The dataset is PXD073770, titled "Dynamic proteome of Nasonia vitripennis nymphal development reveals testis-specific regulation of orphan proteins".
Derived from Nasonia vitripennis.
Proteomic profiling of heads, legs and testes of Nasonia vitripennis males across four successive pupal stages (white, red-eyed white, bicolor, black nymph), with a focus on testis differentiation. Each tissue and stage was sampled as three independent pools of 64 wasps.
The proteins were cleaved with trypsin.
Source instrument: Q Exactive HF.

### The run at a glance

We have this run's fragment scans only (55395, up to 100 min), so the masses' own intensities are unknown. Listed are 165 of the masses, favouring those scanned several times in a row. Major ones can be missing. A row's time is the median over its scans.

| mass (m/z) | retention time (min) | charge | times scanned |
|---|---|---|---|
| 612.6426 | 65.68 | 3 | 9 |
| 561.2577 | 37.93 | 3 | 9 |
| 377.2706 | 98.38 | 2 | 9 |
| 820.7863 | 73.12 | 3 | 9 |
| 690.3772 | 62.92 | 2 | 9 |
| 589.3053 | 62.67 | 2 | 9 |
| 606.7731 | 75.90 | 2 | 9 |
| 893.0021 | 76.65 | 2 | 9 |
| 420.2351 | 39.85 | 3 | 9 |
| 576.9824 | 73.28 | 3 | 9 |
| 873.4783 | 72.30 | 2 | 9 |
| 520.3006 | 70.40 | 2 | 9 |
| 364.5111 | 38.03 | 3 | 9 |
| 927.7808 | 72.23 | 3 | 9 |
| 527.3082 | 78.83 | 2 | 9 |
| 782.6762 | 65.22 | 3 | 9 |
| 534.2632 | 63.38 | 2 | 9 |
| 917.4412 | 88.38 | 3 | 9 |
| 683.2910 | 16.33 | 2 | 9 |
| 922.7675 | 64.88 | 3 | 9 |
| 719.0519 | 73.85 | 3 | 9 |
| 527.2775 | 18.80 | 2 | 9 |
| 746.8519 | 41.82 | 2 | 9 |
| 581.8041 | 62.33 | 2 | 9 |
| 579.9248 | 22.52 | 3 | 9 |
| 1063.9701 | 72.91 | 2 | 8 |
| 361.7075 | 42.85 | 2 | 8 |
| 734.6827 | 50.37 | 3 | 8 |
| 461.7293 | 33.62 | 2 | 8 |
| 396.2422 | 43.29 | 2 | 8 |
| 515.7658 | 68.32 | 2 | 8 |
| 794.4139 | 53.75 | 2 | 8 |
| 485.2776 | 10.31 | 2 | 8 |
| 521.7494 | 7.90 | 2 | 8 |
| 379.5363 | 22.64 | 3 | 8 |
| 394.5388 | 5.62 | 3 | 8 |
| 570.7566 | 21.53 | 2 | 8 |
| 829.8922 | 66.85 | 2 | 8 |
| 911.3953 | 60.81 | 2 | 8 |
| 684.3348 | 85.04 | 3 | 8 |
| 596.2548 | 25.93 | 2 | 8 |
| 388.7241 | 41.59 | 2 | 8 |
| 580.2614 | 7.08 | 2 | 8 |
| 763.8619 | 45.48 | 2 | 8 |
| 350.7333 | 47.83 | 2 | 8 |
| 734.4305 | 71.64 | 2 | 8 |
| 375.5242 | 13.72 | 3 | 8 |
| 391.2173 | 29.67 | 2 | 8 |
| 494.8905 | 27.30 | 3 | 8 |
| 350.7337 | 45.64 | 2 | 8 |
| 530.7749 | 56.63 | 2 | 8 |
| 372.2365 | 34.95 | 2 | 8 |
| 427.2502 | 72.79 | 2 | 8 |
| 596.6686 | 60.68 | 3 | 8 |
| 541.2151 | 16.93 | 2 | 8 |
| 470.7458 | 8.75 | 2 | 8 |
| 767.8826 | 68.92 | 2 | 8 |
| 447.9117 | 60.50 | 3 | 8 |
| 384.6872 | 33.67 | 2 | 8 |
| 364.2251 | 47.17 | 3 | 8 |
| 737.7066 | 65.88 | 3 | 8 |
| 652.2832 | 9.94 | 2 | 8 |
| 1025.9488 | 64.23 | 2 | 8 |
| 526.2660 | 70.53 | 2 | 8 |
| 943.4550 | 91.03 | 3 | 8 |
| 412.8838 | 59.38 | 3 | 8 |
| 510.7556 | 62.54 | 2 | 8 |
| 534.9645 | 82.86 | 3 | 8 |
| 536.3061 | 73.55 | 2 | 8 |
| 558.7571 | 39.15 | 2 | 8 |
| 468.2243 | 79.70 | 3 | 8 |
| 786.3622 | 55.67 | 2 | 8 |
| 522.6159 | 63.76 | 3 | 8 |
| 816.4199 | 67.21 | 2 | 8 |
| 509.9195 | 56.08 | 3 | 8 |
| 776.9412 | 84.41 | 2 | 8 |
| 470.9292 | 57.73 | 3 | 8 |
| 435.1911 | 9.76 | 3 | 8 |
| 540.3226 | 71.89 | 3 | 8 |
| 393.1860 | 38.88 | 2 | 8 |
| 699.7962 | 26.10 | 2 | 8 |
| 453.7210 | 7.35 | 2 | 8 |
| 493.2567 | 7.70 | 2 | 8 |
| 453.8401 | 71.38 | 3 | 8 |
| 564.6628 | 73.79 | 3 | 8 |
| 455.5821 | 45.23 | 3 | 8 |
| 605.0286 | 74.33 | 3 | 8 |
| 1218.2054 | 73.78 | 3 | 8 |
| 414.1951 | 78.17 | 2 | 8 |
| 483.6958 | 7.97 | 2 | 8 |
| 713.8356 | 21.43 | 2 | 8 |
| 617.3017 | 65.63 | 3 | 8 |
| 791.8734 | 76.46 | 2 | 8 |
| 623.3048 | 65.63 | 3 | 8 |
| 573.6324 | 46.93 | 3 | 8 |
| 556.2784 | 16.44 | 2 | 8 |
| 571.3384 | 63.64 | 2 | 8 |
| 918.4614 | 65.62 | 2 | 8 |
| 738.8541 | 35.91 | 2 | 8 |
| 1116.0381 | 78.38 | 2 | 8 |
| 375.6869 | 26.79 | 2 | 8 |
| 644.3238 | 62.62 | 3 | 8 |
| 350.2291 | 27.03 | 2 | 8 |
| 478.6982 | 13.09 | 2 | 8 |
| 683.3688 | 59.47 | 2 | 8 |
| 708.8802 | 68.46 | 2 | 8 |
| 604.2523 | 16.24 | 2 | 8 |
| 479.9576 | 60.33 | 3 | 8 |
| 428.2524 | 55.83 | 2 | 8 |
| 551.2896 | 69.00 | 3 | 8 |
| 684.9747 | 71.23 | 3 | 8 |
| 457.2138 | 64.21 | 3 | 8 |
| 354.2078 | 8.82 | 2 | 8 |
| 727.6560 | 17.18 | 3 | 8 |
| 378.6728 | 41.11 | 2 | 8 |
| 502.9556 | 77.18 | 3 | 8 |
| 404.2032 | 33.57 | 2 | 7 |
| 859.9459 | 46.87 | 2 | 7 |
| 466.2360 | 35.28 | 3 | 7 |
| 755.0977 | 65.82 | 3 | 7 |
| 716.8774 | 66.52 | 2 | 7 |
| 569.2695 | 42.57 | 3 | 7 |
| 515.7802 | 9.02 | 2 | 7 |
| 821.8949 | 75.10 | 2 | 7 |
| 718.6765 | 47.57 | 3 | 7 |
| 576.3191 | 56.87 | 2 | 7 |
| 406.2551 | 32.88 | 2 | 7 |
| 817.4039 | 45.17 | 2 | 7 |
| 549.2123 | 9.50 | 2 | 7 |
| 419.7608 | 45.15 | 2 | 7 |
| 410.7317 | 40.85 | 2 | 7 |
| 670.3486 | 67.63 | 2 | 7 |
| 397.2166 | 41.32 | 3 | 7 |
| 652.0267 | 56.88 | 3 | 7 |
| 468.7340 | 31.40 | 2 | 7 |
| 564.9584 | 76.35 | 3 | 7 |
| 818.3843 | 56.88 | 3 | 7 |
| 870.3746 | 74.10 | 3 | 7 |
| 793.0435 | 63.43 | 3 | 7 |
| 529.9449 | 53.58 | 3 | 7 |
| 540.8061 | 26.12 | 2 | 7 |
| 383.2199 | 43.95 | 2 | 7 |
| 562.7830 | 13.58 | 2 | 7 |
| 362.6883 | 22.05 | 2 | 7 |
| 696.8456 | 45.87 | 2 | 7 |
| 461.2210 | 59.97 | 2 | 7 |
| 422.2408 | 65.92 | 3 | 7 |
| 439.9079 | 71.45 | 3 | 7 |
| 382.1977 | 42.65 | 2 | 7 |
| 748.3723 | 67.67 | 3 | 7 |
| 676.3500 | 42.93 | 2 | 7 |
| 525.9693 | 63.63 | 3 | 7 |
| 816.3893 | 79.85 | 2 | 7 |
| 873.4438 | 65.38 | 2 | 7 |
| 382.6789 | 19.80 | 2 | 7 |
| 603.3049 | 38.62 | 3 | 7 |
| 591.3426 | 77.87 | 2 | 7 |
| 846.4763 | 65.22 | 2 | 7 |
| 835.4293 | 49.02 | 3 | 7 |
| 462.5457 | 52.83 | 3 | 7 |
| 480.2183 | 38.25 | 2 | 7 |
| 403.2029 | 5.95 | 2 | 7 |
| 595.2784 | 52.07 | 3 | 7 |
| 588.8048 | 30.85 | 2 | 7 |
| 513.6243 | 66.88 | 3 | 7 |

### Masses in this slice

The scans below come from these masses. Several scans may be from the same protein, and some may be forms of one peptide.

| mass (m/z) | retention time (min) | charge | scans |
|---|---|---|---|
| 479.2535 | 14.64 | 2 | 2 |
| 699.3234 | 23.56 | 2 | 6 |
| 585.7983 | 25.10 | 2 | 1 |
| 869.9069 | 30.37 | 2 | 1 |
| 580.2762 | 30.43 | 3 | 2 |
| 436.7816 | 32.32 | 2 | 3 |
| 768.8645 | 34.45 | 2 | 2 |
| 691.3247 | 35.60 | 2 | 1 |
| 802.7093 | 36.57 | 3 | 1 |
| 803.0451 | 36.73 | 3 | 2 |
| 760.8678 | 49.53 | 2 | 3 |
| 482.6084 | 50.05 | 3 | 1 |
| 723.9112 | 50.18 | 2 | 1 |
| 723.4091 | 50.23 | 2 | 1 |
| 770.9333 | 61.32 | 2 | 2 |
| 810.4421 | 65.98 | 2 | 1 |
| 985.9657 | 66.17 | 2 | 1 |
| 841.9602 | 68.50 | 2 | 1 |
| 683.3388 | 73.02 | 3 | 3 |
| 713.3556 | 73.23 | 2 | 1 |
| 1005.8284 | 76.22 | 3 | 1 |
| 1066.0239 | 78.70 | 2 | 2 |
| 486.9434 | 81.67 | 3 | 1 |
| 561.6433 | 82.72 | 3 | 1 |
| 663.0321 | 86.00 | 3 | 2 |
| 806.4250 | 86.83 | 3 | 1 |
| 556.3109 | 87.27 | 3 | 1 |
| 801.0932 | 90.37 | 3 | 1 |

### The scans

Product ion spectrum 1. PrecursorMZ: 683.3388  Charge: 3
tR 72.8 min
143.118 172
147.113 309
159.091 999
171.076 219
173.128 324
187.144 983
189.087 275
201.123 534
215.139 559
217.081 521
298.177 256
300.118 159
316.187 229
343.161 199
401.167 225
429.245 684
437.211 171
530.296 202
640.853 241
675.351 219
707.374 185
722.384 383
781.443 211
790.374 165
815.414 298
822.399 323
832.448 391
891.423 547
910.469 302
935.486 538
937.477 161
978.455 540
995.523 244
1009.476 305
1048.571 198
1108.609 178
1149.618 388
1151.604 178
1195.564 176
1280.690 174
Call: TDTTWYTALTNHLTPGQK
Certainty: confident, 99%
Lower-ranked matches: nothing close
Protein: Importin N-terminal domain-containing protein (A0A7M7QBI2)
Fragment matches: [(147.113, "y1"), (429.245, "y4"), (530.296, "y5"), (995.523, "y9"), (1108.609, "y10"), (1280.690, "y12"), (640.853, "y12^2"), (722.384, "y13^2"), (815.414, "y14^2"), (217.081, "b2"), (300.118, "b3-18"), (401.167, "b4-18"), (189.087, "a2"), (159.091, "Imm-W")]
Likely interfering peptide: TLTIIDTGIGMTK, 2+, precursor 682.38. Ions: b2 215.139, b3 316.187, y7 707.374, y8 822.399, y9 935.486, y10 1048.571, y11 1149.618

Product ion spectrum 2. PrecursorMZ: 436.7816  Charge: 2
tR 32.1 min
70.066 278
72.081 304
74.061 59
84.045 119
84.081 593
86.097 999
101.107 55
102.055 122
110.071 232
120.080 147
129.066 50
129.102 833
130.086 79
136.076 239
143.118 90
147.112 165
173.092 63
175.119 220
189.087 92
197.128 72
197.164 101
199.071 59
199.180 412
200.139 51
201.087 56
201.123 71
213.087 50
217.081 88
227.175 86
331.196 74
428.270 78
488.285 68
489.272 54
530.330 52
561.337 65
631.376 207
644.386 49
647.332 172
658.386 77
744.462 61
Call: KLTELLR
Certainty: confident, 98%
Lower-ranked matches: nothing close
Protein: Importin N-terminal domain-containing protein (A0A7M7QBI2)
Fragment matches: [(175.119, "y1"), (530.330, "y4"), (631.376, "y5"), (744.462, "y6"), (101.107, "a1"), (428.270, "precursor-17^2"), (74.061, "Imm-T"), (84.045, "Imm-E-18"), (84.081, "Imm-K-17"), (86.097, "Imm-L/I"), (102.055, "Imm-E")]

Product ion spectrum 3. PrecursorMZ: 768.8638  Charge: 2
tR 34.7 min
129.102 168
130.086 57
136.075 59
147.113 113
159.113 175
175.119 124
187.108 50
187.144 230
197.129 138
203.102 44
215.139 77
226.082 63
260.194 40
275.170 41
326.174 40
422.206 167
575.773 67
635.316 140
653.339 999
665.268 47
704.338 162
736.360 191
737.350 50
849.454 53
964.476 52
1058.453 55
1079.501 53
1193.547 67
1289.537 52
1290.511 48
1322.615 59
Call: LTENDDLTNVM[+15.9949]QK
Certainty: confident, 99%
Lower-ranked matches: nothing close
Protein: Importin N-terminal domain-containing protein (A0A7M7QBI2)
Fragment matches: [(147.113, "y1"), (275.170, "y2"), (422.206, "y3"), (635.316, "y5"), (736.360, "y6"), (849.454, "y7"), (964.476, "y8"), (1079.501, "y9"), (1193.547, "y10"), (215.139, "b2"), (129.102, "y1-18"), (130.086, "y1-17"), (197.129, "b2-18"), (326.174, "b3-18"), (187.144, "a2")]

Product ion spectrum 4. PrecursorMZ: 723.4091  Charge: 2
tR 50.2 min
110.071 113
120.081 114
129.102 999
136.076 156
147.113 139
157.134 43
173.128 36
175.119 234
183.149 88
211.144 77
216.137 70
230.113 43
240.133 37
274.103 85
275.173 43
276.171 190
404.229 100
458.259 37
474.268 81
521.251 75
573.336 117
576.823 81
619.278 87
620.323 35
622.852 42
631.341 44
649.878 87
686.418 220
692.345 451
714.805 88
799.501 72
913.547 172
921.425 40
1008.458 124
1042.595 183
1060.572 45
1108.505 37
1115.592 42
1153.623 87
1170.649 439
Call: FKQENILVEAVR
Certainty: confident, 99%
Lower-ranked matches: nothing close
Protein: Importin N-terminal domain-containing protein (A0A7M7QBI2)
Fragment matches: [(175.119, "y1"), (474.268, "y4"), (573.336, "y5"), (686.418, "y6"), (799.501, "y7"), (913.547, "y8"), (1042.595, "y9"), (1170.649, "y10"), (649.878, "y11^2"), (276.171, "b2"), (404.229, "b3"), (1153.623, "y10-17"), (576.823, "y10-18^2"), (120.081, "Imm-F")]

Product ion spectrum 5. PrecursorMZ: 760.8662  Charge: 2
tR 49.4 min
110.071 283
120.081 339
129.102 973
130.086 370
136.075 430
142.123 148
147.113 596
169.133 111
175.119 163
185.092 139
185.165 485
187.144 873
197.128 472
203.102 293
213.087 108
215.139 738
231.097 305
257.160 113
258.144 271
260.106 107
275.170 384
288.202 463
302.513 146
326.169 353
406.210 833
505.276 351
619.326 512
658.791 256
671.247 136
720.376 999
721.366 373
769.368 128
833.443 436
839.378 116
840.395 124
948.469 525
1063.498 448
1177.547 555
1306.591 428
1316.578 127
Compared with scan 3, this peptide measures about 16.00 Da lighter. The peaks in common include that scan's b2, y1 and y2. Moved by the same mass: scan 3's y3 to 406.210, y5 to 619.326, y6 to 720.376, y7 to 833.443, y8 to 948.469.
Call: LTENDDLTNVMQK
Certainty: confident, 99%
Lower-ranked matches: nothing close
Protein: Importin N-terminal domain-containing protein (A0A7M7QBI2)
Fragment matches: [(147.113, "y1"), (275.170, "y2"), (406.210, "y3"), (505.276, "y4"), (619.326, "y5"), (720.376, "y6"), (833.443, "y7"), (948.469, "y8"), (1063.498, "y9"), (1177.547, "y10"), (1306.591, "y11"), (215.139, "b2"), (129.102, "y1-18"), (130.086, "y1-17"), (257.160, "y2-18"), (258.144, "y2-17"), (197.128, "b2-18"), (326.169, "b3-18"), (671.247, "b6-17"), (187.144, "a2"), (203.102, "internal-TE-28"), (213.087, "internal-TE-18"), (231.097, "internal-TE"), (260.106, "internal-MQ")]

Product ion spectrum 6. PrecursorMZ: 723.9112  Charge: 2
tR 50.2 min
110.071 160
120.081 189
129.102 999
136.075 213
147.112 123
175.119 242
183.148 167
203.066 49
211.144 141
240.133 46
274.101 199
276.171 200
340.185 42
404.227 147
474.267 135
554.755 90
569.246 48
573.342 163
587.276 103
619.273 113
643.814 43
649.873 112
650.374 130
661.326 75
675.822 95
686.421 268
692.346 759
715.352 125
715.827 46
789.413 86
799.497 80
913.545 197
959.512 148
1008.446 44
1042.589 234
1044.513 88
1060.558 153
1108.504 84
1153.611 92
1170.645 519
Call: FKQENILVEAVR via the M+1 peak
Certainty: confident, 99%
Lower-ranked matches: nothing close
Protein: Importin N-terminal domain-containing protein (A0A7M7QBI2)
Fragment matches: [(175.119, "y1"), (474.267, "y4"), (573.342, "y5"), (686.421, "y6"), (799.497, "y7"), (913.545, "y8"), (1042.589, "y9"), (1170.645, "y10"), (649.873, "y11^2"), (276.171, "b2"), (404.227, "b3"), (1153.611, "y10-17"), (120.081, "Imm-F"), (650.374, "y11^2 isotope")]

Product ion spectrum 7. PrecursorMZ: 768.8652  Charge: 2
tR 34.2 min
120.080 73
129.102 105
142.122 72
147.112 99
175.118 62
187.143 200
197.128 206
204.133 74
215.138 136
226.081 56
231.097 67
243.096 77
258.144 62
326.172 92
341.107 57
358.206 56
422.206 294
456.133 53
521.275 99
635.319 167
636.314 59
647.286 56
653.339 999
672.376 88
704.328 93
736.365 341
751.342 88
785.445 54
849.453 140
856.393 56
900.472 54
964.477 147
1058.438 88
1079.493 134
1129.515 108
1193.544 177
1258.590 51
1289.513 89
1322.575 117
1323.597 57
Same precursor as scan 3. Shared peaks include that scan's y1, y3, y5, y6, y7, y8, y9 and y10.
Call: LTENDDLTNVM[+15.9949]QK
Certainty: confident, 99%
Lower-ranked matches: nothing close
Protein: Importin N-terminal domain-containing protein (A0A7M7QBI2)
Fragment matches: [(147.112, "y1"), (422.206, "y3"), (521.275, "y4"), (635.319, "y5"), (736.365, "y6"), (849.453, "y7"), (964.477, "y8"), (1079.493, "y9"), (1193.544, "y10"), (1322.575, "y11"), (215.138, "b2"), (129.102, "y1-18"), (258.144, "y2-17"), (358.206, "y3-64"), (900.472, "y8-64"), (1258.590, "y11-64"), (197.128, "b2-18"), (326.172, "b3-18"), (187.143, "a2"), (231.097, "internal-TE")]

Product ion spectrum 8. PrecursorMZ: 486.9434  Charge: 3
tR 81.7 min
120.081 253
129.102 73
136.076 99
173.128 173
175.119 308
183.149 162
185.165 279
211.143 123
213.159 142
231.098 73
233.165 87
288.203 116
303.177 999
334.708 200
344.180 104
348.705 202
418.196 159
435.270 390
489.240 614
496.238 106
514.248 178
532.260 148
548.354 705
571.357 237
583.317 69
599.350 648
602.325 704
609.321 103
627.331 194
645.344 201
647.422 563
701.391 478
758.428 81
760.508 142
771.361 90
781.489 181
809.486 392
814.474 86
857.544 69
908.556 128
Call: TSLTEIIVLADQR
Certainty: confident, 99%
Lower-ranked matches: nothing close
Protein: Importin N-terminal domain-containing protein (A0A7M7QBI2)
Fragment matches: [(175.119, "y1"), (303.177, "y2"), (489.240, "y4"), (602.325, "y5"), (701.391, "y6"), (814.474, "y7"), (532.260, "b5"), (645.344, "b6"), (758.428, "b7"), (514.248, "b5-18"), (627.331, "b6-18"), (344.180, "internal-LTE")]
Likely interfering peptide: LRESLPLVIFLR, 3+, precursor 485.97. Ions: y2 288.203, y3 435.270, y4 548.354, b5 599.350, y5 647.422, y6 760.508, b7 809.486, b8 908.556

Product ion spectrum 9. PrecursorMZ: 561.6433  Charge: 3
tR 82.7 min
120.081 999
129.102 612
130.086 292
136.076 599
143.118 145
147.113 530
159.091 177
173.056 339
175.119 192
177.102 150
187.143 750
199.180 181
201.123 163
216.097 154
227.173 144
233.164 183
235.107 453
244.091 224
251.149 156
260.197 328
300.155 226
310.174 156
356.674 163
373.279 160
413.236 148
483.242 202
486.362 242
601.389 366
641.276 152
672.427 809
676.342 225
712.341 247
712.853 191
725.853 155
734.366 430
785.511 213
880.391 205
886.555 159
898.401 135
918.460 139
Call: DGALHM[+15.9949]VGTLADILLK
Certainty: confident, 99%
Lower-ranked matches: nothing close
Protein: Importin N-terminal domain-containing protein (A0A7M7QBI2)
Fragment matches: [(147.113, "y1"), (260.197, "y2"), (373.279, "y3"), (187.143, "y3^2"), (486.362, "y4"), (601.389, "y5"), (672.427, "y6"), (785.511, "y7"), (886.555, "y8"), (173.056, "b2"), (244.091, "b3"), (641.276, "b6"), (898.401, "b9"), (129.102, "y1-18"), (130.086, "y1-17"), (676.342, "b7-64"), (880.391, "b9-18"), (216.097, "a3"), (199.180, "internal-IL-28"), (227.173, "internal-IL"), (251.149, "internal-LH"), (300.155, "internal-LAD"), (413.236, "internal-LADI")]

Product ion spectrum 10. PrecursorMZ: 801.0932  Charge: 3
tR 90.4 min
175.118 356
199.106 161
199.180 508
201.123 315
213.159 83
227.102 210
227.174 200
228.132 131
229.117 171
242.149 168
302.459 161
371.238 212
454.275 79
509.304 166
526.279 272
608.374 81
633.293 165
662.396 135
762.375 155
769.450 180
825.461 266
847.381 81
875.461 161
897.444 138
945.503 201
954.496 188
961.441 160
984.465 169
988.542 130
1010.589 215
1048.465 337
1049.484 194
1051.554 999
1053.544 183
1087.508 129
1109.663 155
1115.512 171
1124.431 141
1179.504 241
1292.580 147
Call: IIGFAPGLLQVIMSNDVDM[+15.9949]PVR
Certainty: confident, 99%
Lower-ranked matches: nothing close
Protein: Importin N-terminal domain-containing protein (A0A7M7QBI2)
Fragment matches: [(175.118, "y1"), (371.238, "y3"), (633.293, "y5"), (847.381, "y7"), (961.441, "y8"), (1048.465, "y9"), (1179.504, "y10"), (1292.580, "y11"), (227.174, "b2"), (769.450, "b8"), (1010.589, "b10"), (1109.663, "b11"), (454.275, "y4-64"), (984.465, "y9-64"), (1115.512, "y10-64"), (199.180, "a2"), (509.304, "internal-PGLLQ"), (608.374, "internal-PGLLQV")]
Likely interfering peptide: VFIMDNC[+57.0215]EDLIPEYLNFIR, 3+, precursor 801.06. Ions: y5 662.396, y6 825.461, y7 954.496, y8 1051.554, b9 1124.431

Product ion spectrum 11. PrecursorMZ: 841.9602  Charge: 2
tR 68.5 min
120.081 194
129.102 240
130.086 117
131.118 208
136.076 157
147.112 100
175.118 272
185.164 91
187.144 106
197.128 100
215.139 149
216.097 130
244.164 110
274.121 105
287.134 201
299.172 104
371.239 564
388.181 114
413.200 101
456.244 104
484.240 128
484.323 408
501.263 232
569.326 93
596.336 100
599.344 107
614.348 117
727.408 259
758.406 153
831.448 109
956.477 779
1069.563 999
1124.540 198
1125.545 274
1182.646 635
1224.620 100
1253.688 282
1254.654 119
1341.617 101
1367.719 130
Call: LTTNALLNDQDLPVR
Certainty: confident, 99%
Lower-ranked matches: nothing close
Protein: Importin N-terminal domain-containing protein (A0A7M7QBI2)
Fragment matches: [(175.118, "y1"), (371.239, "y3"), (484.323, "y4"), (599.344, "y5"), (727.408, "y6"), (956.477, "y8"), (1069.563, "y9"), (1182.646, "y10"), (1253.688, "y11"), (1367.719, "y12"), (215.139, "b2"), (501.263, "b5"), (614.348, "b6"), (197.128, "b2-18"), (413.200, "b4-17"), (484.240, "b5-17"), (596.336, "b6-18"), (187.144, "a2"), (216.097, "internal-TN"), (287.134, "internal-TNA"), (299.172, "internal-NAL"), (388.181, "internal-TTNA"), (456.244, "internal-LLND")]

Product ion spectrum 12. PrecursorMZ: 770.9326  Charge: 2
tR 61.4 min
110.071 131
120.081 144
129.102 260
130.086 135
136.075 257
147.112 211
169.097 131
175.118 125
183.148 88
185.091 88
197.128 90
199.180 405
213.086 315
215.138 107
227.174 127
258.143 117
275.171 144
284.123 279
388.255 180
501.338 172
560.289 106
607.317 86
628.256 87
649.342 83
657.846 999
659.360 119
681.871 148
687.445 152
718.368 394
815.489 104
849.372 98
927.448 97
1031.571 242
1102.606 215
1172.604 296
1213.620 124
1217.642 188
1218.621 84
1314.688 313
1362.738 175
Call: LLPDASEQSVLLQK
Certainty: confident, 99%
Lower-ranked matches: nothing close
Protein: Importin N-terminal domain-containing protein (A0A7M7QBI2)
Fragment matches: [(147.112, "y1"), (275.171, "y2"), (388.255, "y3"), (501.338, "y4"), (815.489, "y7"), (1031.571, "y9"), (1102.606, "y10"), (1217.642, "y11"), (1314.688, "y12"), (657.846, "y12^2"), (227.174, "b2"), (129.102, "y1-18"), (130.086, "y1-17"), (258.143, "y2-17"), (199.180, "a2"), (185.091, "internal-PD-28"), (213.086, "internal-PD"), (284.123, "internal-PDA"), (628.256, "internal-PDASEQ")]

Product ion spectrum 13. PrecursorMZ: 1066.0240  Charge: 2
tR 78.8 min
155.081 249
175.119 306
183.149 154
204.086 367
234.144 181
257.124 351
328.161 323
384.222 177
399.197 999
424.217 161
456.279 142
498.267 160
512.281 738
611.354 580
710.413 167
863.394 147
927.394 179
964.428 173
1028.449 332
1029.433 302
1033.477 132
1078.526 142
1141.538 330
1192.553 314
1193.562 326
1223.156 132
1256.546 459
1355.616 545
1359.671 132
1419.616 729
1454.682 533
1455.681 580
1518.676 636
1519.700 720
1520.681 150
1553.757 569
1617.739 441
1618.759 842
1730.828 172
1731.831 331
Call: GAQAAIVVYDITNQDTFM[+15.9949]R via the M+2 peak
Certainty: confident, 99%
Lower-ranked matches: nothing close
Protein: small monomeric GTPase (100119168, A0A7M7QR60)
Fragment matches: [(175.119, "y1"), (927.394, "y7"), (1028.449, "y8"), (1141.538, "y9"), (1256.546, "y10"), (1419.616, "y11"), (1518.676, "y12"), (1617.739, "y13"), (1730.828, "y14"), (257.124, "b3"), (328.161, "b4"), (399.197, "b5"), (512.281, "b6"), (611.354, "b7"), (710.413, "b8"), (863.394, "y7-64"), (1192.553, "y10-64"), (1355.616, "y11-64"), (1454.682, "y12-64"), (1553.757, "y13-64"), (384.222, "internal-QAAI"), (1193.562, "y10-64 isotope"), (1455.681, "y12-64 isotope"), (1731.831, "y14 isotope")]

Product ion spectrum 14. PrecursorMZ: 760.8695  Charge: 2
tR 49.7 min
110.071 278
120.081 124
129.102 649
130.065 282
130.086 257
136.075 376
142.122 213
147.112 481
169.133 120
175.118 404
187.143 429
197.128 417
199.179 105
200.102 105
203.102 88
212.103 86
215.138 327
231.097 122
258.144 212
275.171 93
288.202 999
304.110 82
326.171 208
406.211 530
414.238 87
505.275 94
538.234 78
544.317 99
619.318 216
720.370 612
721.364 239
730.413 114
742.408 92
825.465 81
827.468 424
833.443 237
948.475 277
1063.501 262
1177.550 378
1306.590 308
Same precursor as scan 5 and at about the same time. Recurring here: scan 5's y4, y5, y6, y7, y8, y9, y10 and y11.
Call: LTENDDLTNVMQK
Certainty: confident, 99%
Lower-ranked matches: nothing close
Protein: Importin N-terminal domain-containing protein (A0A7M7QBI2)
Fragment matches: [(147.112, "y1"), (275.171, "y2"), (406.211, "y3"), (505.275, "y4"), (619.318, "y5"), (720.370, "y6"), (833.443, "y7"), (948.475, "y8"), (1063.501, "y9"), (1177.550, "y10"), (1306.590, "y11"), (215.138, "b2"), (129.102, "y1-18"), (130.086, "y1-17"), (258.144, "y2-17"), (197.128, "b2-18"), (326.171, "b3-18"), (187.143, "a2"), (203.102, "internal-TE-28"), (231.097, "internal-TE")]

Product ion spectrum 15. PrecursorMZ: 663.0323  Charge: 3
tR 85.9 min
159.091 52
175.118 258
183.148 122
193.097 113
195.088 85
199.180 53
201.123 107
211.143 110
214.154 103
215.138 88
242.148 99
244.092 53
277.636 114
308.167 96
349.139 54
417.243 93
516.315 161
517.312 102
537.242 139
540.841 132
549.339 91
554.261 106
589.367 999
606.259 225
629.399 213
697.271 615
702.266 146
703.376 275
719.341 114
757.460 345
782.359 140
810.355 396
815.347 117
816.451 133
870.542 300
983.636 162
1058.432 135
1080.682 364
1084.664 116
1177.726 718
Call: GHIDNC[+57.0215]IPPLIQLVLER
Certainty: confident, 99%
Lower-ranked matches: nothing close
Protein: Importin N-terminal domain-containing protein (A0A7M7QBI2)
Fragment matches: [(175.118, "y1"), (417.243, "y3"), (516.315, "y4"), (629.399, "y5"), (757.460, "y6"), (870.542, "y7"), (983.636, "y8"), (1080.682, "y9"), (540.841, "y9^2"), (1177.726, "y10"), (589.367, "y10^2"), (195.088, "b2"), (308.167, "b3"), (537.242, "b5"), (697.271, "b6"), (349.139, "b6^2"), (810.355, "b7"), (782.359, "a7"), (183.148, "internal-IP-28"), (211.143, "internal-IP"), (214.154, "internal-IQ-28"), (242.148, "internal-IQ"), (549.339, "internal-PPLIQ")]

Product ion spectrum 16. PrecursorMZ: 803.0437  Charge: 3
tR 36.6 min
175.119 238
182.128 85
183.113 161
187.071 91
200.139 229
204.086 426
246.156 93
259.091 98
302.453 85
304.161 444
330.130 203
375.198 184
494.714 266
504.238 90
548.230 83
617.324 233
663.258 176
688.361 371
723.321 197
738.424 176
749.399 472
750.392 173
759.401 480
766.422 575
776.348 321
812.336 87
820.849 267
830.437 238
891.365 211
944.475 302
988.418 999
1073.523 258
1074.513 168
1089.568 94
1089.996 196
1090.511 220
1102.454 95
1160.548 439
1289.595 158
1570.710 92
Call: QVADRPVPPETNNPDLDEDER via the M+1 peak
Certainty: confident, 99%
Lower-ranked matches: nothing close
Protein: Importin N-terminal domain-containing protein (A0A7M7QBI2)
Fragment matches: [(175.119, "y1"), (304.161, "y2"), (548.230, "y4"), (663.258, "y5"), (776.348, "y6"), (891.365, "y7"), (988.418, "y8"), (494.714, "y8^2"), (1102.454, "y9"), (820.849, "y14^2"), (1089.996, "y19^2"), (766.422, "b7"), (1089.568, "b10"), (812.336, "y14-17^2"), (749.399, "b7-17"), (375.198, "b7-17^2"), (200.139, "a2"), (738.424, "a7"), (187.071, "internal-AD")]

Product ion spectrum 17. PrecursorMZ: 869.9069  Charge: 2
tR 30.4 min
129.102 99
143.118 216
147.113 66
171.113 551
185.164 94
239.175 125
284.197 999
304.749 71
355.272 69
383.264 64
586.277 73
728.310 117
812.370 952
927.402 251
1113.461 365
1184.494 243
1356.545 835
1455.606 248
Call: AVLVGDAGEDPEC[+57.0215]HAAK
Certainty: confident, 99%
Lower-ranked matches: nothing close
Protein: Importin N-terminal domain-containing protein (A0A7M7QBI2)
Fragment matches: [(147.113, "y1"), (586.277, "y5"), (812.370, "y7"), (927.402, "y8"), (1113.461, "y10"), (1184.494, "y11"), (1356.545, "y13"), (1455.606, "y14"), (728.310, "y14^2"), (171.113, "b2"), (284.197, "b3"), (383.264, "b4"), (129.102, "y1-18"), (143.118, "a2"), (355.272, "a4")]

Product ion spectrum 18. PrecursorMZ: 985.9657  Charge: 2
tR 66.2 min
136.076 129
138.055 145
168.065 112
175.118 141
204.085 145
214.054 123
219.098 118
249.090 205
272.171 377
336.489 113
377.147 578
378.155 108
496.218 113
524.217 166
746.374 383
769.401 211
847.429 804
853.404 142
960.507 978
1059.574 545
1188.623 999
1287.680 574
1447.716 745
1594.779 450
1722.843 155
Call: TM[+15.9949]QFC[+57.0215]VEVLTSANTTPR
Certainty: confident, 99%
Lower-ranked matches: nothing close
Protein: Importin N-terminal domain-containing protein (A0A7M7QBI2)
Fragment matches: [(175.118, "y1"), (272.171, "y2"), (746.374, "y7"), (847.429, "y8"), (960.507, "y9"), (1059.574, "y10"), (1188.623, "y11"), (1287.680, "y12"), (1447.716, "y13"), (1594.779, "y14"), (1722.843, "y15"), (249.090, "b2"), (377.147, "b3"), (524.217, "b4"), (853.404, "y15-17^2"), (496.218, "a4")]

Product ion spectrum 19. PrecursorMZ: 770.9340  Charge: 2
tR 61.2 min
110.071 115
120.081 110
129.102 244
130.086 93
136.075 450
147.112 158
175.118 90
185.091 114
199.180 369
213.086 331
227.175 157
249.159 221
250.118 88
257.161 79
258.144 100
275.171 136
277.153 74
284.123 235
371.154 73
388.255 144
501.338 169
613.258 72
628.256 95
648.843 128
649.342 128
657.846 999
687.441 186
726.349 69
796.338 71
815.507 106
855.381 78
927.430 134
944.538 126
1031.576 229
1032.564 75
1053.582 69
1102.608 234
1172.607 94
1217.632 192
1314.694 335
Same precursor as scan 12 and at about the same time. Shared peaks include scan 12's y2, y3, y4, y9, y10, y11, y12 and y12^2.
Call: LLPDASEQSVLLQK
Certainty: confident, 99%
Lower-ranked matches: nothing close
Protein: Importin N-terminal domain-containing protein (A0A7M7QBI2)
Fragment matches: [(147.112, "y1"), (275.171, "y2"), (388.255, "y3"), (501.338, "y4"), (687.441, "y6"), (944.538, "y8"), (1031.576, "y9"), (1102.608, "y10"), (1217.632, "y11"), (1314.694, "y12"), (657.846, "y12^2"), (227.175, "b2"), (129.102, "y1-18"), (130.086, "y1-17"), (257.161, "y2-18"), (258.144, "y2-17"), (648.843, "y12-18^2"), (199.180, "a2"), (185.091, "internal-PD-28"), (213.086, "internal-PD"), (284.123, "internal-PDA"), (371.154, "internal-PDAS"), (628.256, "internal-PDASEQ"), (649.342, "y12-18^2 isotope")]

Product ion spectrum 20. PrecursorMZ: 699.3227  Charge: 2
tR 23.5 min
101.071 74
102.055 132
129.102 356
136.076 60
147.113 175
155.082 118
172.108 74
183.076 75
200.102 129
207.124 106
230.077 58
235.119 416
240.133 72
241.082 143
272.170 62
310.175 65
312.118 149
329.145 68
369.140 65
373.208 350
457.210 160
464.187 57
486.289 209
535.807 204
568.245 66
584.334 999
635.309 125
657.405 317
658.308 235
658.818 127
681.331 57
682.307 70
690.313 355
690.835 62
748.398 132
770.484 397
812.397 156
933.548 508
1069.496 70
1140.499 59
Call: QAEEQLNQM[+15.9949]YK
Certainty: confident, 99%
Lower-ranked matches: nothing close
Protein: Importin N-terminal domain-containing protein (A0A7M7QBI2)
Fragment matches: [(147.113, "y1"), (310.175, "y2"), (457.210, "y3"), (812.397, "y6"), (1069.496, "y8"), (200.102, "b2"), (329.145, "b3"), (129.102, "y1-18"), (635.309, "y5-64"), (748.398, "y6-64"), (183.076, "b2-17"), (312.118, "b3-17"), (682.307, "b6-17"), (101.071, "a1"), (172.108, "a2"), (690.313, "precursor-18^2"), (102.055, "Imm-E"), (136.076, "Imm-Y")]

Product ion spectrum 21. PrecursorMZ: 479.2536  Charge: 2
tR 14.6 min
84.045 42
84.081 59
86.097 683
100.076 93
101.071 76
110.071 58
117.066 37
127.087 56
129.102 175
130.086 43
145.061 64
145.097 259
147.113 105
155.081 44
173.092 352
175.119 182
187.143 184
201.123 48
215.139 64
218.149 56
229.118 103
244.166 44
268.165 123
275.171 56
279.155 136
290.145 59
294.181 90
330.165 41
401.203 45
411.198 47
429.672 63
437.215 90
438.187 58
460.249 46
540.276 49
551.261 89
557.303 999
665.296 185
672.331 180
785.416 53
Call: ATIDPGQQK
Certainty: confident, 99%
Lower-ranked matches: nothing close
Protein: Importin N-terminal domain-containing protein (A0A7M7QBI2)
Fragment matches: [(147.113, "y1"), (275.171, "y2"), (460.249, "y4"), (557.303, "y5"), (279.155, "y5^2"), (672.331, "y6"), (785.416, "y7"), (173.092, "b2"), (401.203, "b4"), (129.102, "y1-18"), (130.086, "y1-17"), (540.276, "y5-17"), (155.081, "b2-18"), (268.165, "b3-18"), (145.097, "a2"), (187.143, "internal-TI-28"), (201.123, "internal-ID-28"), (215.139, "internal-TI"), (229.118, "internal-ID"), (330.165, "internal-TID"), (411.198, "internal-PGQQ"), (84.045, "Imm-Q-17"), (84.081, "Imm-K-17"), (86.097, "Imm-L/I"), (101.071, "Imm-Q")]

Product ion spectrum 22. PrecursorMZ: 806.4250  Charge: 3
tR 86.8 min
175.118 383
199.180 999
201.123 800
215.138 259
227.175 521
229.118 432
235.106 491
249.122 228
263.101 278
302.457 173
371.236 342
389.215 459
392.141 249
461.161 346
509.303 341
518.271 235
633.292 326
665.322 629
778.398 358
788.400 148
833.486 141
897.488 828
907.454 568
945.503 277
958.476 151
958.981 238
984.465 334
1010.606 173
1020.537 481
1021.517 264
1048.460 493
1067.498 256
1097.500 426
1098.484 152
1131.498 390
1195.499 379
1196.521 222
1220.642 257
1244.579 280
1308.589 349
Compared with scan 10, the neutral mass is about 16.00 Da heavier. Recurring here: that scan's b2, b10, y1, y3, y5 and y9. Shifted by that mass: scan 10's y10 to 1195.499, y11 to 1308.589.
Call: IIGFAPGLLQVIM[+15.9949]SNDVDM[+15.9949]PVR
Certainty: probable, 90%
Lower-ranked matches: nothing close
Protein: Importin N-terminal domain-containing protein (A0A7M7QBI2)
Fragment matches: [(175.118, "y1"), (371.236, "y3"), (518.271, "y4"), (633.292, "y5"), (1048.460, "y9"), (1195.499, "y10"), (1308.589, "y11"), (958.476, "y17^2"), (227.175, "b2"), (1010.606, "b10"), (984.465, "y9-64"), (1131.498, "y10-64"), (1244.579, "y11-64"), (199.180, "a2"), (389.215, "internal-IGFA"), (509.303, "internal-PGLLQ"), (958.981, "y17^2 isotope")]

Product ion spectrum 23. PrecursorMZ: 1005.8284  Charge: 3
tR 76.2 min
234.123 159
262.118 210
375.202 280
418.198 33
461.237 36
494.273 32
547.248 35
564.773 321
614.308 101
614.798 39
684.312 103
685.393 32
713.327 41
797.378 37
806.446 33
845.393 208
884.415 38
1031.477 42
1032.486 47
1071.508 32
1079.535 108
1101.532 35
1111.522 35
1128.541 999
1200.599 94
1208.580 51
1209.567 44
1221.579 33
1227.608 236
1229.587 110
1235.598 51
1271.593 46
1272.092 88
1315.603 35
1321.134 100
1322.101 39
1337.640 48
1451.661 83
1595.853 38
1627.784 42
Call: NFIVTNWADKEAENGVVPFSIHEQDR
Certainty: probable, 90%
Lower-ranked matches: nothing close
Protein: Importin N-terminal domain-containing protein (A0A7M7QBI2)
Fragment matches: [(418.198, "y3"), (547.248, "y4"), (684.312, "y5"), (884.415, "y7"), (1031.477, "y8"), (1128.541, "y9"), (564.773, "y9^2"), (1227.608, "y10"), (614.308, "y10^2"), (1271.593, "y22^2"), (1321.134, "y23^2"), (262.118, "b2"), (375.202, "b3"), (845.393, "b15^2"), (1111.522, "y9-17"), (1101.532, "b20-17^2"), (234.123, "a2"), (1032.486, "y8 isotope"), (1272.092, "y22^2 isotope")]
Likely interfering peptide: AFIEVNEEGSEAAAVTAFR, 2+, precursor 1005.99. Ions: b4 461.237, y4 494.273, y8 806.446, y12 1208.580

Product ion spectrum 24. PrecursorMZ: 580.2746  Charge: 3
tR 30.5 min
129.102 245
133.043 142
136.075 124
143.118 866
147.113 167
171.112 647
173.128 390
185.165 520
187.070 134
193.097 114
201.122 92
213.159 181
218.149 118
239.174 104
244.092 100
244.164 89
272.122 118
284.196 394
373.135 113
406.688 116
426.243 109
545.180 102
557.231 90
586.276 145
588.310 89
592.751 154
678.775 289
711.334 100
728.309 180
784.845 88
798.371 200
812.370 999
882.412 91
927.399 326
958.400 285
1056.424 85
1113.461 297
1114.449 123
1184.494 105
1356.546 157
Same neutral mass as scan 17, at another charge and at about the same time. Recurring here: scan 17's y1, y5, y7, y8, y10, y11, y13 and y14^2.
Call: AVLVGDAGEDPEC[+57.0215]HAAK
Certainty: confident, 99%
Lower-ranked matches: nothing close
Protein: Importin N-terminal domain-containing protein (A0A7M7QBI2)
Fragment matches: [(147.113, "y1"), (218.149, "y2"), (426.243, "y4"), (586.276, "y5"), (812.370, "y7"), (406.688, "y7^2"), (927.399, "y8"), (1113.461, "y10"), (557.231, "y10^2"), (1184.494, "y11"), (592.751, "y11^2"), (1356.546, "y13"), (678.775, "y13^2"), (728.309, "y14^2"), (784.845, "y15^2"), (171.112, "b2"), (284.196, "b3"), (129.102, "y1-18"), (201.122, "y2-17"), (143.118, "a2"), (185.165, "internal-VL-28"), (187.070, "internal-DA"), (213.159, "internal-VL"), (244.092, "internal-GDA"), (272.122, "internal-VGD"), (373.135, "internal-DAGE"), (133.043, "Imm-C(cam)")]

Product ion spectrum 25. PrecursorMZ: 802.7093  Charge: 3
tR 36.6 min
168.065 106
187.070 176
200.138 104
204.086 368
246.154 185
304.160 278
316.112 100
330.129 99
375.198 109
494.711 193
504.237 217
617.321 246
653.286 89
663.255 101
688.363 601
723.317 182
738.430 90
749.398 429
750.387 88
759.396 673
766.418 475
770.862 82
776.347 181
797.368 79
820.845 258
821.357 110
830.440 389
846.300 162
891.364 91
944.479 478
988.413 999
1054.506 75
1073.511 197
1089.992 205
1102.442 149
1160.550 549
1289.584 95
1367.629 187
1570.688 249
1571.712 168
Call: QVADRPVPPETNNPDLDEDER
Certainty: probable, 90%
Lower-ranked matches: nothing close
Protein: Importin N-terminal domain-containing protein (A0A7M7QBI2)
Fragment matches: [(304.160, "y2"), (663.255, "y5"), (776.347, "y6"), (891.364, "y7"), (988.413, "y8"), (494.711, "y8^2"), (820.845, "y14^2"), (1089.992, "y19^2"), (766.418, "b7"), (749.398, "b7-17"), (375.198, "b7-17^2"), (200.138, "a2"), (653.286, "internal-PPETNN")]
Likely interfering peptide: ADEESENAAALEEAR, 2+, precursor 802.86. Ions: b2 187.070, y2 246.154, b3 316.112, y4 504.237, y5 617.321, y6 688.363, y7 759.396, b8 846.300, y9 944.479, y10 1073.511, y11 1160.550, y12 1289.584

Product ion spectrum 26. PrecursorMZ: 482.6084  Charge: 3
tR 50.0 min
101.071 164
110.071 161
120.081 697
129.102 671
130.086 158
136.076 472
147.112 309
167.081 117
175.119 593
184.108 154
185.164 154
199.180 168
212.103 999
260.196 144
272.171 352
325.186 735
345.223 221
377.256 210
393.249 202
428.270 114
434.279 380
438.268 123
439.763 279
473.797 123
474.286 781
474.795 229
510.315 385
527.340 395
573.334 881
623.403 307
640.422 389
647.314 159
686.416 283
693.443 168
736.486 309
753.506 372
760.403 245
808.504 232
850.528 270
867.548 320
The same neutral mass as scan 4, in a different charge state and at about the same time. Shared peaks include scan 4's y1, y5 and y6.
Call: FKQENILVEAVR
Certainty: probable, 90%
Lower-ranked matches: nothing close
Protein: Importin N-terminal domain-containing protein (A0A7M7QBI2)
Fragment matches: [(175.119, "y1"), (345.223, "y3"), (573.334, "y5"), (686.416, "y6"), (647.314, "b5"), (760.403, "b6"), (101.071, "Imm-Q"), (120.081, "Imm-F")]

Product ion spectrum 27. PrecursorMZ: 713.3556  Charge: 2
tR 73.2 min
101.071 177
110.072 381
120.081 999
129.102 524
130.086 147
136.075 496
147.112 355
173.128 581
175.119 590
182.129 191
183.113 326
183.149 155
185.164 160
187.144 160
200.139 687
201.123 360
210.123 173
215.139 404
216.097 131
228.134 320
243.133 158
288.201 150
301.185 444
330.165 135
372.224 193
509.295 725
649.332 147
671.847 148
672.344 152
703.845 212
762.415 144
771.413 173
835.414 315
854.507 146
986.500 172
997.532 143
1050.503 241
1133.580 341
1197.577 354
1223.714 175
Call: QVFSQWM[+15.9949]DVIR via the M+1 peak
Certainty: confident, 99%
Lower-ranked matches: nothing close
Protein: Importin N-terminal domain-containing protein (A0A7M7QBI2)
Fragment matches: [(175.119, "y1"), (288.201, "y2"), (649.332, "y5"), (835.414, "y6"), (1050.503, "y8"), (1197.577, "y9"), (228.134, "b2"), (771.413, "y6-64"), (986.500, "y8-64"), (1133.580, "y9-64"), (210.123, "b2-18"), (101.071, "a1"), (200.139, "a2"), (703.845, "precursor-18^2"), (120.081, "Imm-F")]

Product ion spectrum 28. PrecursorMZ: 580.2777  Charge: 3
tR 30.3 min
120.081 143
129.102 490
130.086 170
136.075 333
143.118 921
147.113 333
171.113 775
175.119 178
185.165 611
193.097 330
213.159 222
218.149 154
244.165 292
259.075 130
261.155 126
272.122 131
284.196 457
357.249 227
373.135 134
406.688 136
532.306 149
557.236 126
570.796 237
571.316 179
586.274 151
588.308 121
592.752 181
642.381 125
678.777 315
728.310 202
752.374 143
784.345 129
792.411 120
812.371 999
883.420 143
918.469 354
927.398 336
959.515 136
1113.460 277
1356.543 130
Same precursor as scan 24 and at about the same time. Shared peaks include that scan's y7^2, y8, y10, y10^2, y11^2, y13, y13^2 and y14^2.
Call: AVLVGDAGEDPEC[+57.0215]HAAK
Certainty: probable, 90%
Lower-ranked matches: nothing close
Protein: Importin N-terminal domain-containing protein (A0A7M7QBI2)
Fragment matches: [(147.113, "y1"), (218.149, "y2"), (586.274, "y5"), (812.371, "y7"), (406.688, "y7^2"), (927.398, "y8"), (1113.460, "y10"), (557.236, "y10^2"), (592.752, "y11^2"), (1356.543, "y13"), (678.777, "y13^2"), (728.310, "y14^2"), (171.113, "b2"), (284.196, "b3"), (129.102, "y1-18"), (130.086, "y1-17"), (143.118, "a2"), (185.165, "internal-VL-28"), (213.159, "internal-VL"), (272.122, "internal-VGD"), (373.135, "internal-DAGE")]

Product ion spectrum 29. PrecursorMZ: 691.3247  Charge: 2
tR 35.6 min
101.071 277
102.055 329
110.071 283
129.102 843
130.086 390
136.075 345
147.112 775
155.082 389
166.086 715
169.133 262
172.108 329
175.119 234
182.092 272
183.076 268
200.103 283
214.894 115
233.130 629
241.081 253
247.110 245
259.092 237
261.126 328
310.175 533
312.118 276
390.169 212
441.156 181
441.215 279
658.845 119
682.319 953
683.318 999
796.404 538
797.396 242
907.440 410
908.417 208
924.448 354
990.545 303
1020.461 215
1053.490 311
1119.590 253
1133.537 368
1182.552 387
Relative to scan 20, this peptide measures about 16.00 Da lighter. Shared peaks include that scan's b2, y1 and y2. Moved by the same mass: that scan's y3 to 441.215, y6 to 796.404, y8 to 1053.490.
Call: QAEEQLNQMYK
Certainty: confident, 99%
Lower-ranked matches: nothing close
Protein: Importin N-terminal domain-containing protein (A0A7M7QBI2)
Fragment matches: [(147.112, "y1"), (310.175, "y2"), (441.215, "y3"), (683.318, "y5"), (796.404, "y6"), (924.448, "y7"), (1053.490, "y8"), (1182.552, "y9"), (200.103, "b2"), (129.102, "y1-18"), (130.086, "y1-17"), (907.440, "y7-17"), (182.092, "b2-18"), (183.076, "b2-17"), (312.118, "b3-17"), (441.156, "b4-17"), (101.071, "a1"), (172.108, "a2"), (682.319, "precursor-18^2"), (241.081, "internal-EE-18"), (259.092, "internal-EE"), (102.055, "Imm-E"), (136.075, "Imm-Y")]

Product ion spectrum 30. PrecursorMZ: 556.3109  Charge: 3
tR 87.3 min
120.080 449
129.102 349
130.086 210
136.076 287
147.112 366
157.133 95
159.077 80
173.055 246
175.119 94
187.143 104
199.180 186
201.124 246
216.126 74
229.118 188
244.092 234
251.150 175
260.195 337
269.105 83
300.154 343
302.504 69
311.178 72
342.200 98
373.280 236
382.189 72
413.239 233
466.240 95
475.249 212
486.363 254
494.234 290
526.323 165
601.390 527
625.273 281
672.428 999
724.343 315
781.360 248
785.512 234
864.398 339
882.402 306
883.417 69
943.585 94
Against scan 9, the neutral mass is about 16.00 Da lighter. Shared peaks include scan 9's y1, y2, y3, y3^2, y4, y5, y6 and y7. Shifted by that mass: that scan's b6 to 625.273, b9 to 882.402.
Call: DGALHMVGTLADILLK
Certainty: confident, 99%
Lower-ranked matches: nothing close
Protein: Importin N-terminal domain-containing protein (A0A7M7QBI2)
Fragment matches: [(147.112, "y1"), (260.195, "y2"), (373.280, "y3"), (187.143, "y3^2"), (486.363, "y4"), (601.390, "y5"), (672.428, "y6"), (785.512, "y7"), (943.585, "y9"), (173.055, "b2"), (244.092, "b3"), (494.234, "b5"), (625.273, "b6"), (724.343, "b7"), (781.360, "b8"), (882.402, "b9"), (129.102, "y1-18"), (130.086, "y1-17"), (864.398, "b9-18"), (466.240, "a5"), (159.077, "internal-GT"), (201.124, "internal-DI-28"), (229.118, "internal-DI"), (251.150, "internal-LH"), (269.105, "internal-HM"), (300.154, "internal-LAD"), (342.200, "internal-DIL"), (382.189, "internal-LHM"), (413.239, "internal-LADI")]

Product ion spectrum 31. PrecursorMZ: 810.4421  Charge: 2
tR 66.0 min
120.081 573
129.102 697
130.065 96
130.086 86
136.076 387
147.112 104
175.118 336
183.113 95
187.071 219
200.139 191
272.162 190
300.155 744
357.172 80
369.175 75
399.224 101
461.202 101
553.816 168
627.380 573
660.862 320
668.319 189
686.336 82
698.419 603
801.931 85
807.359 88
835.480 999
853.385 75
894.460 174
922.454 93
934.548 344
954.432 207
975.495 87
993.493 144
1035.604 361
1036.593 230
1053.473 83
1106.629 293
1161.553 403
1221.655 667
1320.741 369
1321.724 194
Call: DAIVDATVHAPELIR
Certainty: confident, 99%
Lower-ranked matches: nothing close
Protein: Importin N-terminal domain-containing protein (A0A7M7QBI2)
Fragment matches: [(175.118, "y1"), (627.380, "y5"), (698.419, "y6"), (835.480, "y7"), (934.548, "y8"), (1035.604, "y9"), (1106.629, "y10"), (553.816, "y10^2"), (1221.655, "y11"), (1320.741, "y12"), (660.862, "y12^2"), (187.071, "b2"), (300.155, "b3"), (399.224, "b4"), (686.336, "b7"), (922.454, "b9"), (993.493, "b10"), (668.319, "b7-18"), (975.495, "b10-18"), (272.162, "a3"), (894.460, "a9"), (801.931, "precursor-17^2")]

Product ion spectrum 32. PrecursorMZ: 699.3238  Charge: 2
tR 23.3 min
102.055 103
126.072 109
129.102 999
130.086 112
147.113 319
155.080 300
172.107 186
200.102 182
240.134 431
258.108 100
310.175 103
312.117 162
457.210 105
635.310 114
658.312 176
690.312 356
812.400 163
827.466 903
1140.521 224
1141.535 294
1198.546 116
Same precursor as scan 20 and at about the same time. The peaks in common include that scan's b2, y1, y2, y3 and y6.
Call: QAEEQLNQM[+15.9949]YK
Certainty: confident, 99%
Lower-ranked matches: nothing close
Protein: Importin N-terminal domain-containing protein (A0A7M7QBI2)
Fragment matches: [(147.113, "y1"), (310.175, "y2"), (457.210, "y3"), (812.400, "y6"), (1198.546, "y9"), (200.102, "b2"), (129.102, "y1-18"), (130.086, "y1-17"), (635.310, "y5-64"), (312.117, "b3-17"), (172.107, "a2"), (690.312, "precursor-18^2"), (102.055, "Imm-E")]

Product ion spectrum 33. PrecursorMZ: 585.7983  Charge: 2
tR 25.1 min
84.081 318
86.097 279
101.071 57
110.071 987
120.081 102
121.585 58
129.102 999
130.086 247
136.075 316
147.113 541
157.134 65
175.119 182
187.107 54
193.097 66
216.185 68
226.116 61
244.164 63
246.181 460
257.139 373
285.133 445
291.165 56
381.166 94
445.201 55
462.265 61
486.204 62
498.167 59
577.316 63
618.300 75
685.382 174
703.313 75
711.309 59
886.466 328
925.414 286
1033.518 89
Call: HFNSPQVDVK
Certainty: confident, 99%
Lower-ranked matches: nothing close
Protein: N-acetyltransferase domain-containing protein (100122316, A0A7M7G6A8)
Fragment matches: [(147.113, "y1"), (246.181, "y2"), (685.382, "y6"), (886.466, "y8"), (1033.518, "y9"), (285.133, "b2"), (486.204, "b4"), (711.309, "b6"), (925.414, "b8"), (129.102, "y1-18"), (130.086, "y1-17"), (381.166, "b3-18"), (257.139, "a2"), (226.116, "internal-PQ"), (84.081, "Imm-K-17"), (101.071, "Imm-Q"), (110.071, "Imm-H"), (120.081, "Imm-F")]

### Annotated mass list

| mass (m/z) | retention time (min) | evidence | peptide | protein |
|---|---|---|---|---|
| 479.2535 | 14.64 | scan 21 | ATIDPGQQK | Importin N-terminal domain-containing protein (A0A7M7QBI2) |
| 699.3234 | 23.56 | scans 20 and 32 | QAEEQLNQM[+15.9949]YK | Importin N-terminal domain-containing protein (A0A7M7QBI2) |
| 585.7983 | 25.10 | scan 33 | HFNSPQVDVK | N-acetyltransferase domain-containing protein (A0A7M7G6A8) |
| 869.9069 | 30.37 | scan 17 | AVLVGDAGEDPEC[+57.0215]HAAK | Importin N-terminal domain-containing protein (A0A7M7QBI2) |
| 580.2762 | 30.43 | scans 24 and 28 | AVLVGDAGEDPEC[+57.0215]HAAK | Importin N-terminal domain-containing protein (A0A7M7QBI2) |
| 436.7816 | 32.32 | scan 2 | KLTELLR | Importin N-terminal domain-containing protein (A0A7M7QBI2) |
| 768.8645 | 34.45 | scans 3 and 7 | LTENDDLTNVM[+15.9949]QK | Importin N-terminal domain-containing protein (A0A7M7QBI2) |
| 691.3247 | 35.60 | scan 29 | QAEEQLNQMYK | Importin N-terminal domain-containing protein (A0A7M7QBI2) |
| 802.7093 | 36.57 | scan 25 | QVADRPVPPETNNPDLDEDER | Importin N-terminal domain-containing protein (A0A7M7QBI2) |
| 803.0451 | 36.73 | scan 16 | QVADRPVPPETNNPDLDEDER via the M+1 peak | Importin N-terminal domain-containing protein (A0A7M7QBI2) |
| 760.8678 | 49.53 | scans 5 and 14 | LTENDDLTNVMQK | Importin N-terminal domain-containing protein (A0A7M7QBI2) |
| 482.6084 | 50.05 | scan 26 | FKQENILVEAVR | Importin N-terminal domain-containing protein (A0A7M7QBI2) |
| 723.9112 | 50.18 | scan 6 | FKQENILVEAVR via the M+1 peak | Importin N-terminal domain-containing protein (A0A7M7QBI2) |
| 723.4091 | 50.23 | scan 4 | FKQENILVEAVR | Importin N-terminal domain-containing protein (A0A7M7QBI2) |
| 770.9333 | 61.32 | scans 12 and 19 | LLPDASEQSVLLQK | Importin N-terminal domain-containing protein (A0A7M7QBI2) |
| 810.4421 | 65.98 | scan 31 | DAIVDATVHAPELIR | Importin N-terminal domain-containing protein (A0A7M7QBI2) |
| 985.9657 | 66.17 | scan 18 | TM[+15.9949]QFC[+57.0215]VEVLTSANTTPR | Importin N-terminal domain-containing protein (A0A7M7QBI2) |
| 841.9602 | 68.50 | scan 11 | LTTNALLNDQDLPVR | Importin N-terminal domain-containing protein (A0A7M7QBI2) |
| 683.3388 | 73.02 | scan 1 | TDTTWYTALTNHLTPGQK | Importin N-terminal domain-containing protein (A0A7M7QBI2) |
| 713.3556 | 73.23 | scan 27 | QVFSQWM[+15.9949]DVIR via the M+1 peak | Importin N-terminal domain-containing protein (A0A7M7QBI2) |
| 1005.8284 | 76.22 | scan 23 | NFIVTNWADKEAENGVVPFSIHEQDR | Importin N-terminal domain-containing protein (A0A7M7QBI2) |
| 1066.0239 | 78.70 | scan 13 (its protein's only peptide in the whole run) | GAQAAIVVYDITNQDTFM[+15.9949]R via the M+2 peak | small monomeric GTPase (A0A7M7QR60) (rests on one peptide) |
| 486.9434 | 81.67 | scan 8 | TSLTEIIVLADQR | Importin N-terminal domain-containing protein (A0A7M7QBI2) |
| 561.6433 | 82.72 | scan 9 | DGALHM[+15.9949]VGTLADILLK | Importin N-terminal domain-containing protein (A0A7M7QBI2) |
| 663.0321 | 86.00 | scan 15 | GHIDNC[+57.0215]IPPLIQLVLER | Importin N-terminal domain-containing protein (A0A7M7QBI2) |
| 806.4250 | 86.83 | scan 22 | IIGFAPGLLQVIM[+15.9949]SNDVDM[+15.9949]PVR | Importin N-terminal domain-containing protein (A0A7M7QBI2) |
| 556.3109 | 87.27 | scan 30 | DGALHMVGTLADILLK | Importin N-terminal domain-containing protein (A0A7M7QBI2) |
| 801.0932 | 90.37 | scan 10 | IIGFAPGLLQVIMSNDVDM[+15.9949]PVR | Importin N-terminal domain-containing protein (A0A7M7QBI2) |

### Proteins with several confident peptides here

- Scans 1, 2, 3, 4, 5, 6, 7, 8, 9, 10, 11, 12, 14, 15, 16, 17, 18, 19, 20, 21, 22, 23, 24, 25, 26, 27, 28, 29, 30, 31 and 32: 18 peptides of Importin N-terminal domain-containing protein (A0A7M7QBI2). These scans cover residues 57-105, 114-139, 144-158, 239-252, 274-305, 464-480, 483-498, 541-567, 605-617, 774-790, 801-817 and 1040-1070 of its 1105 residues.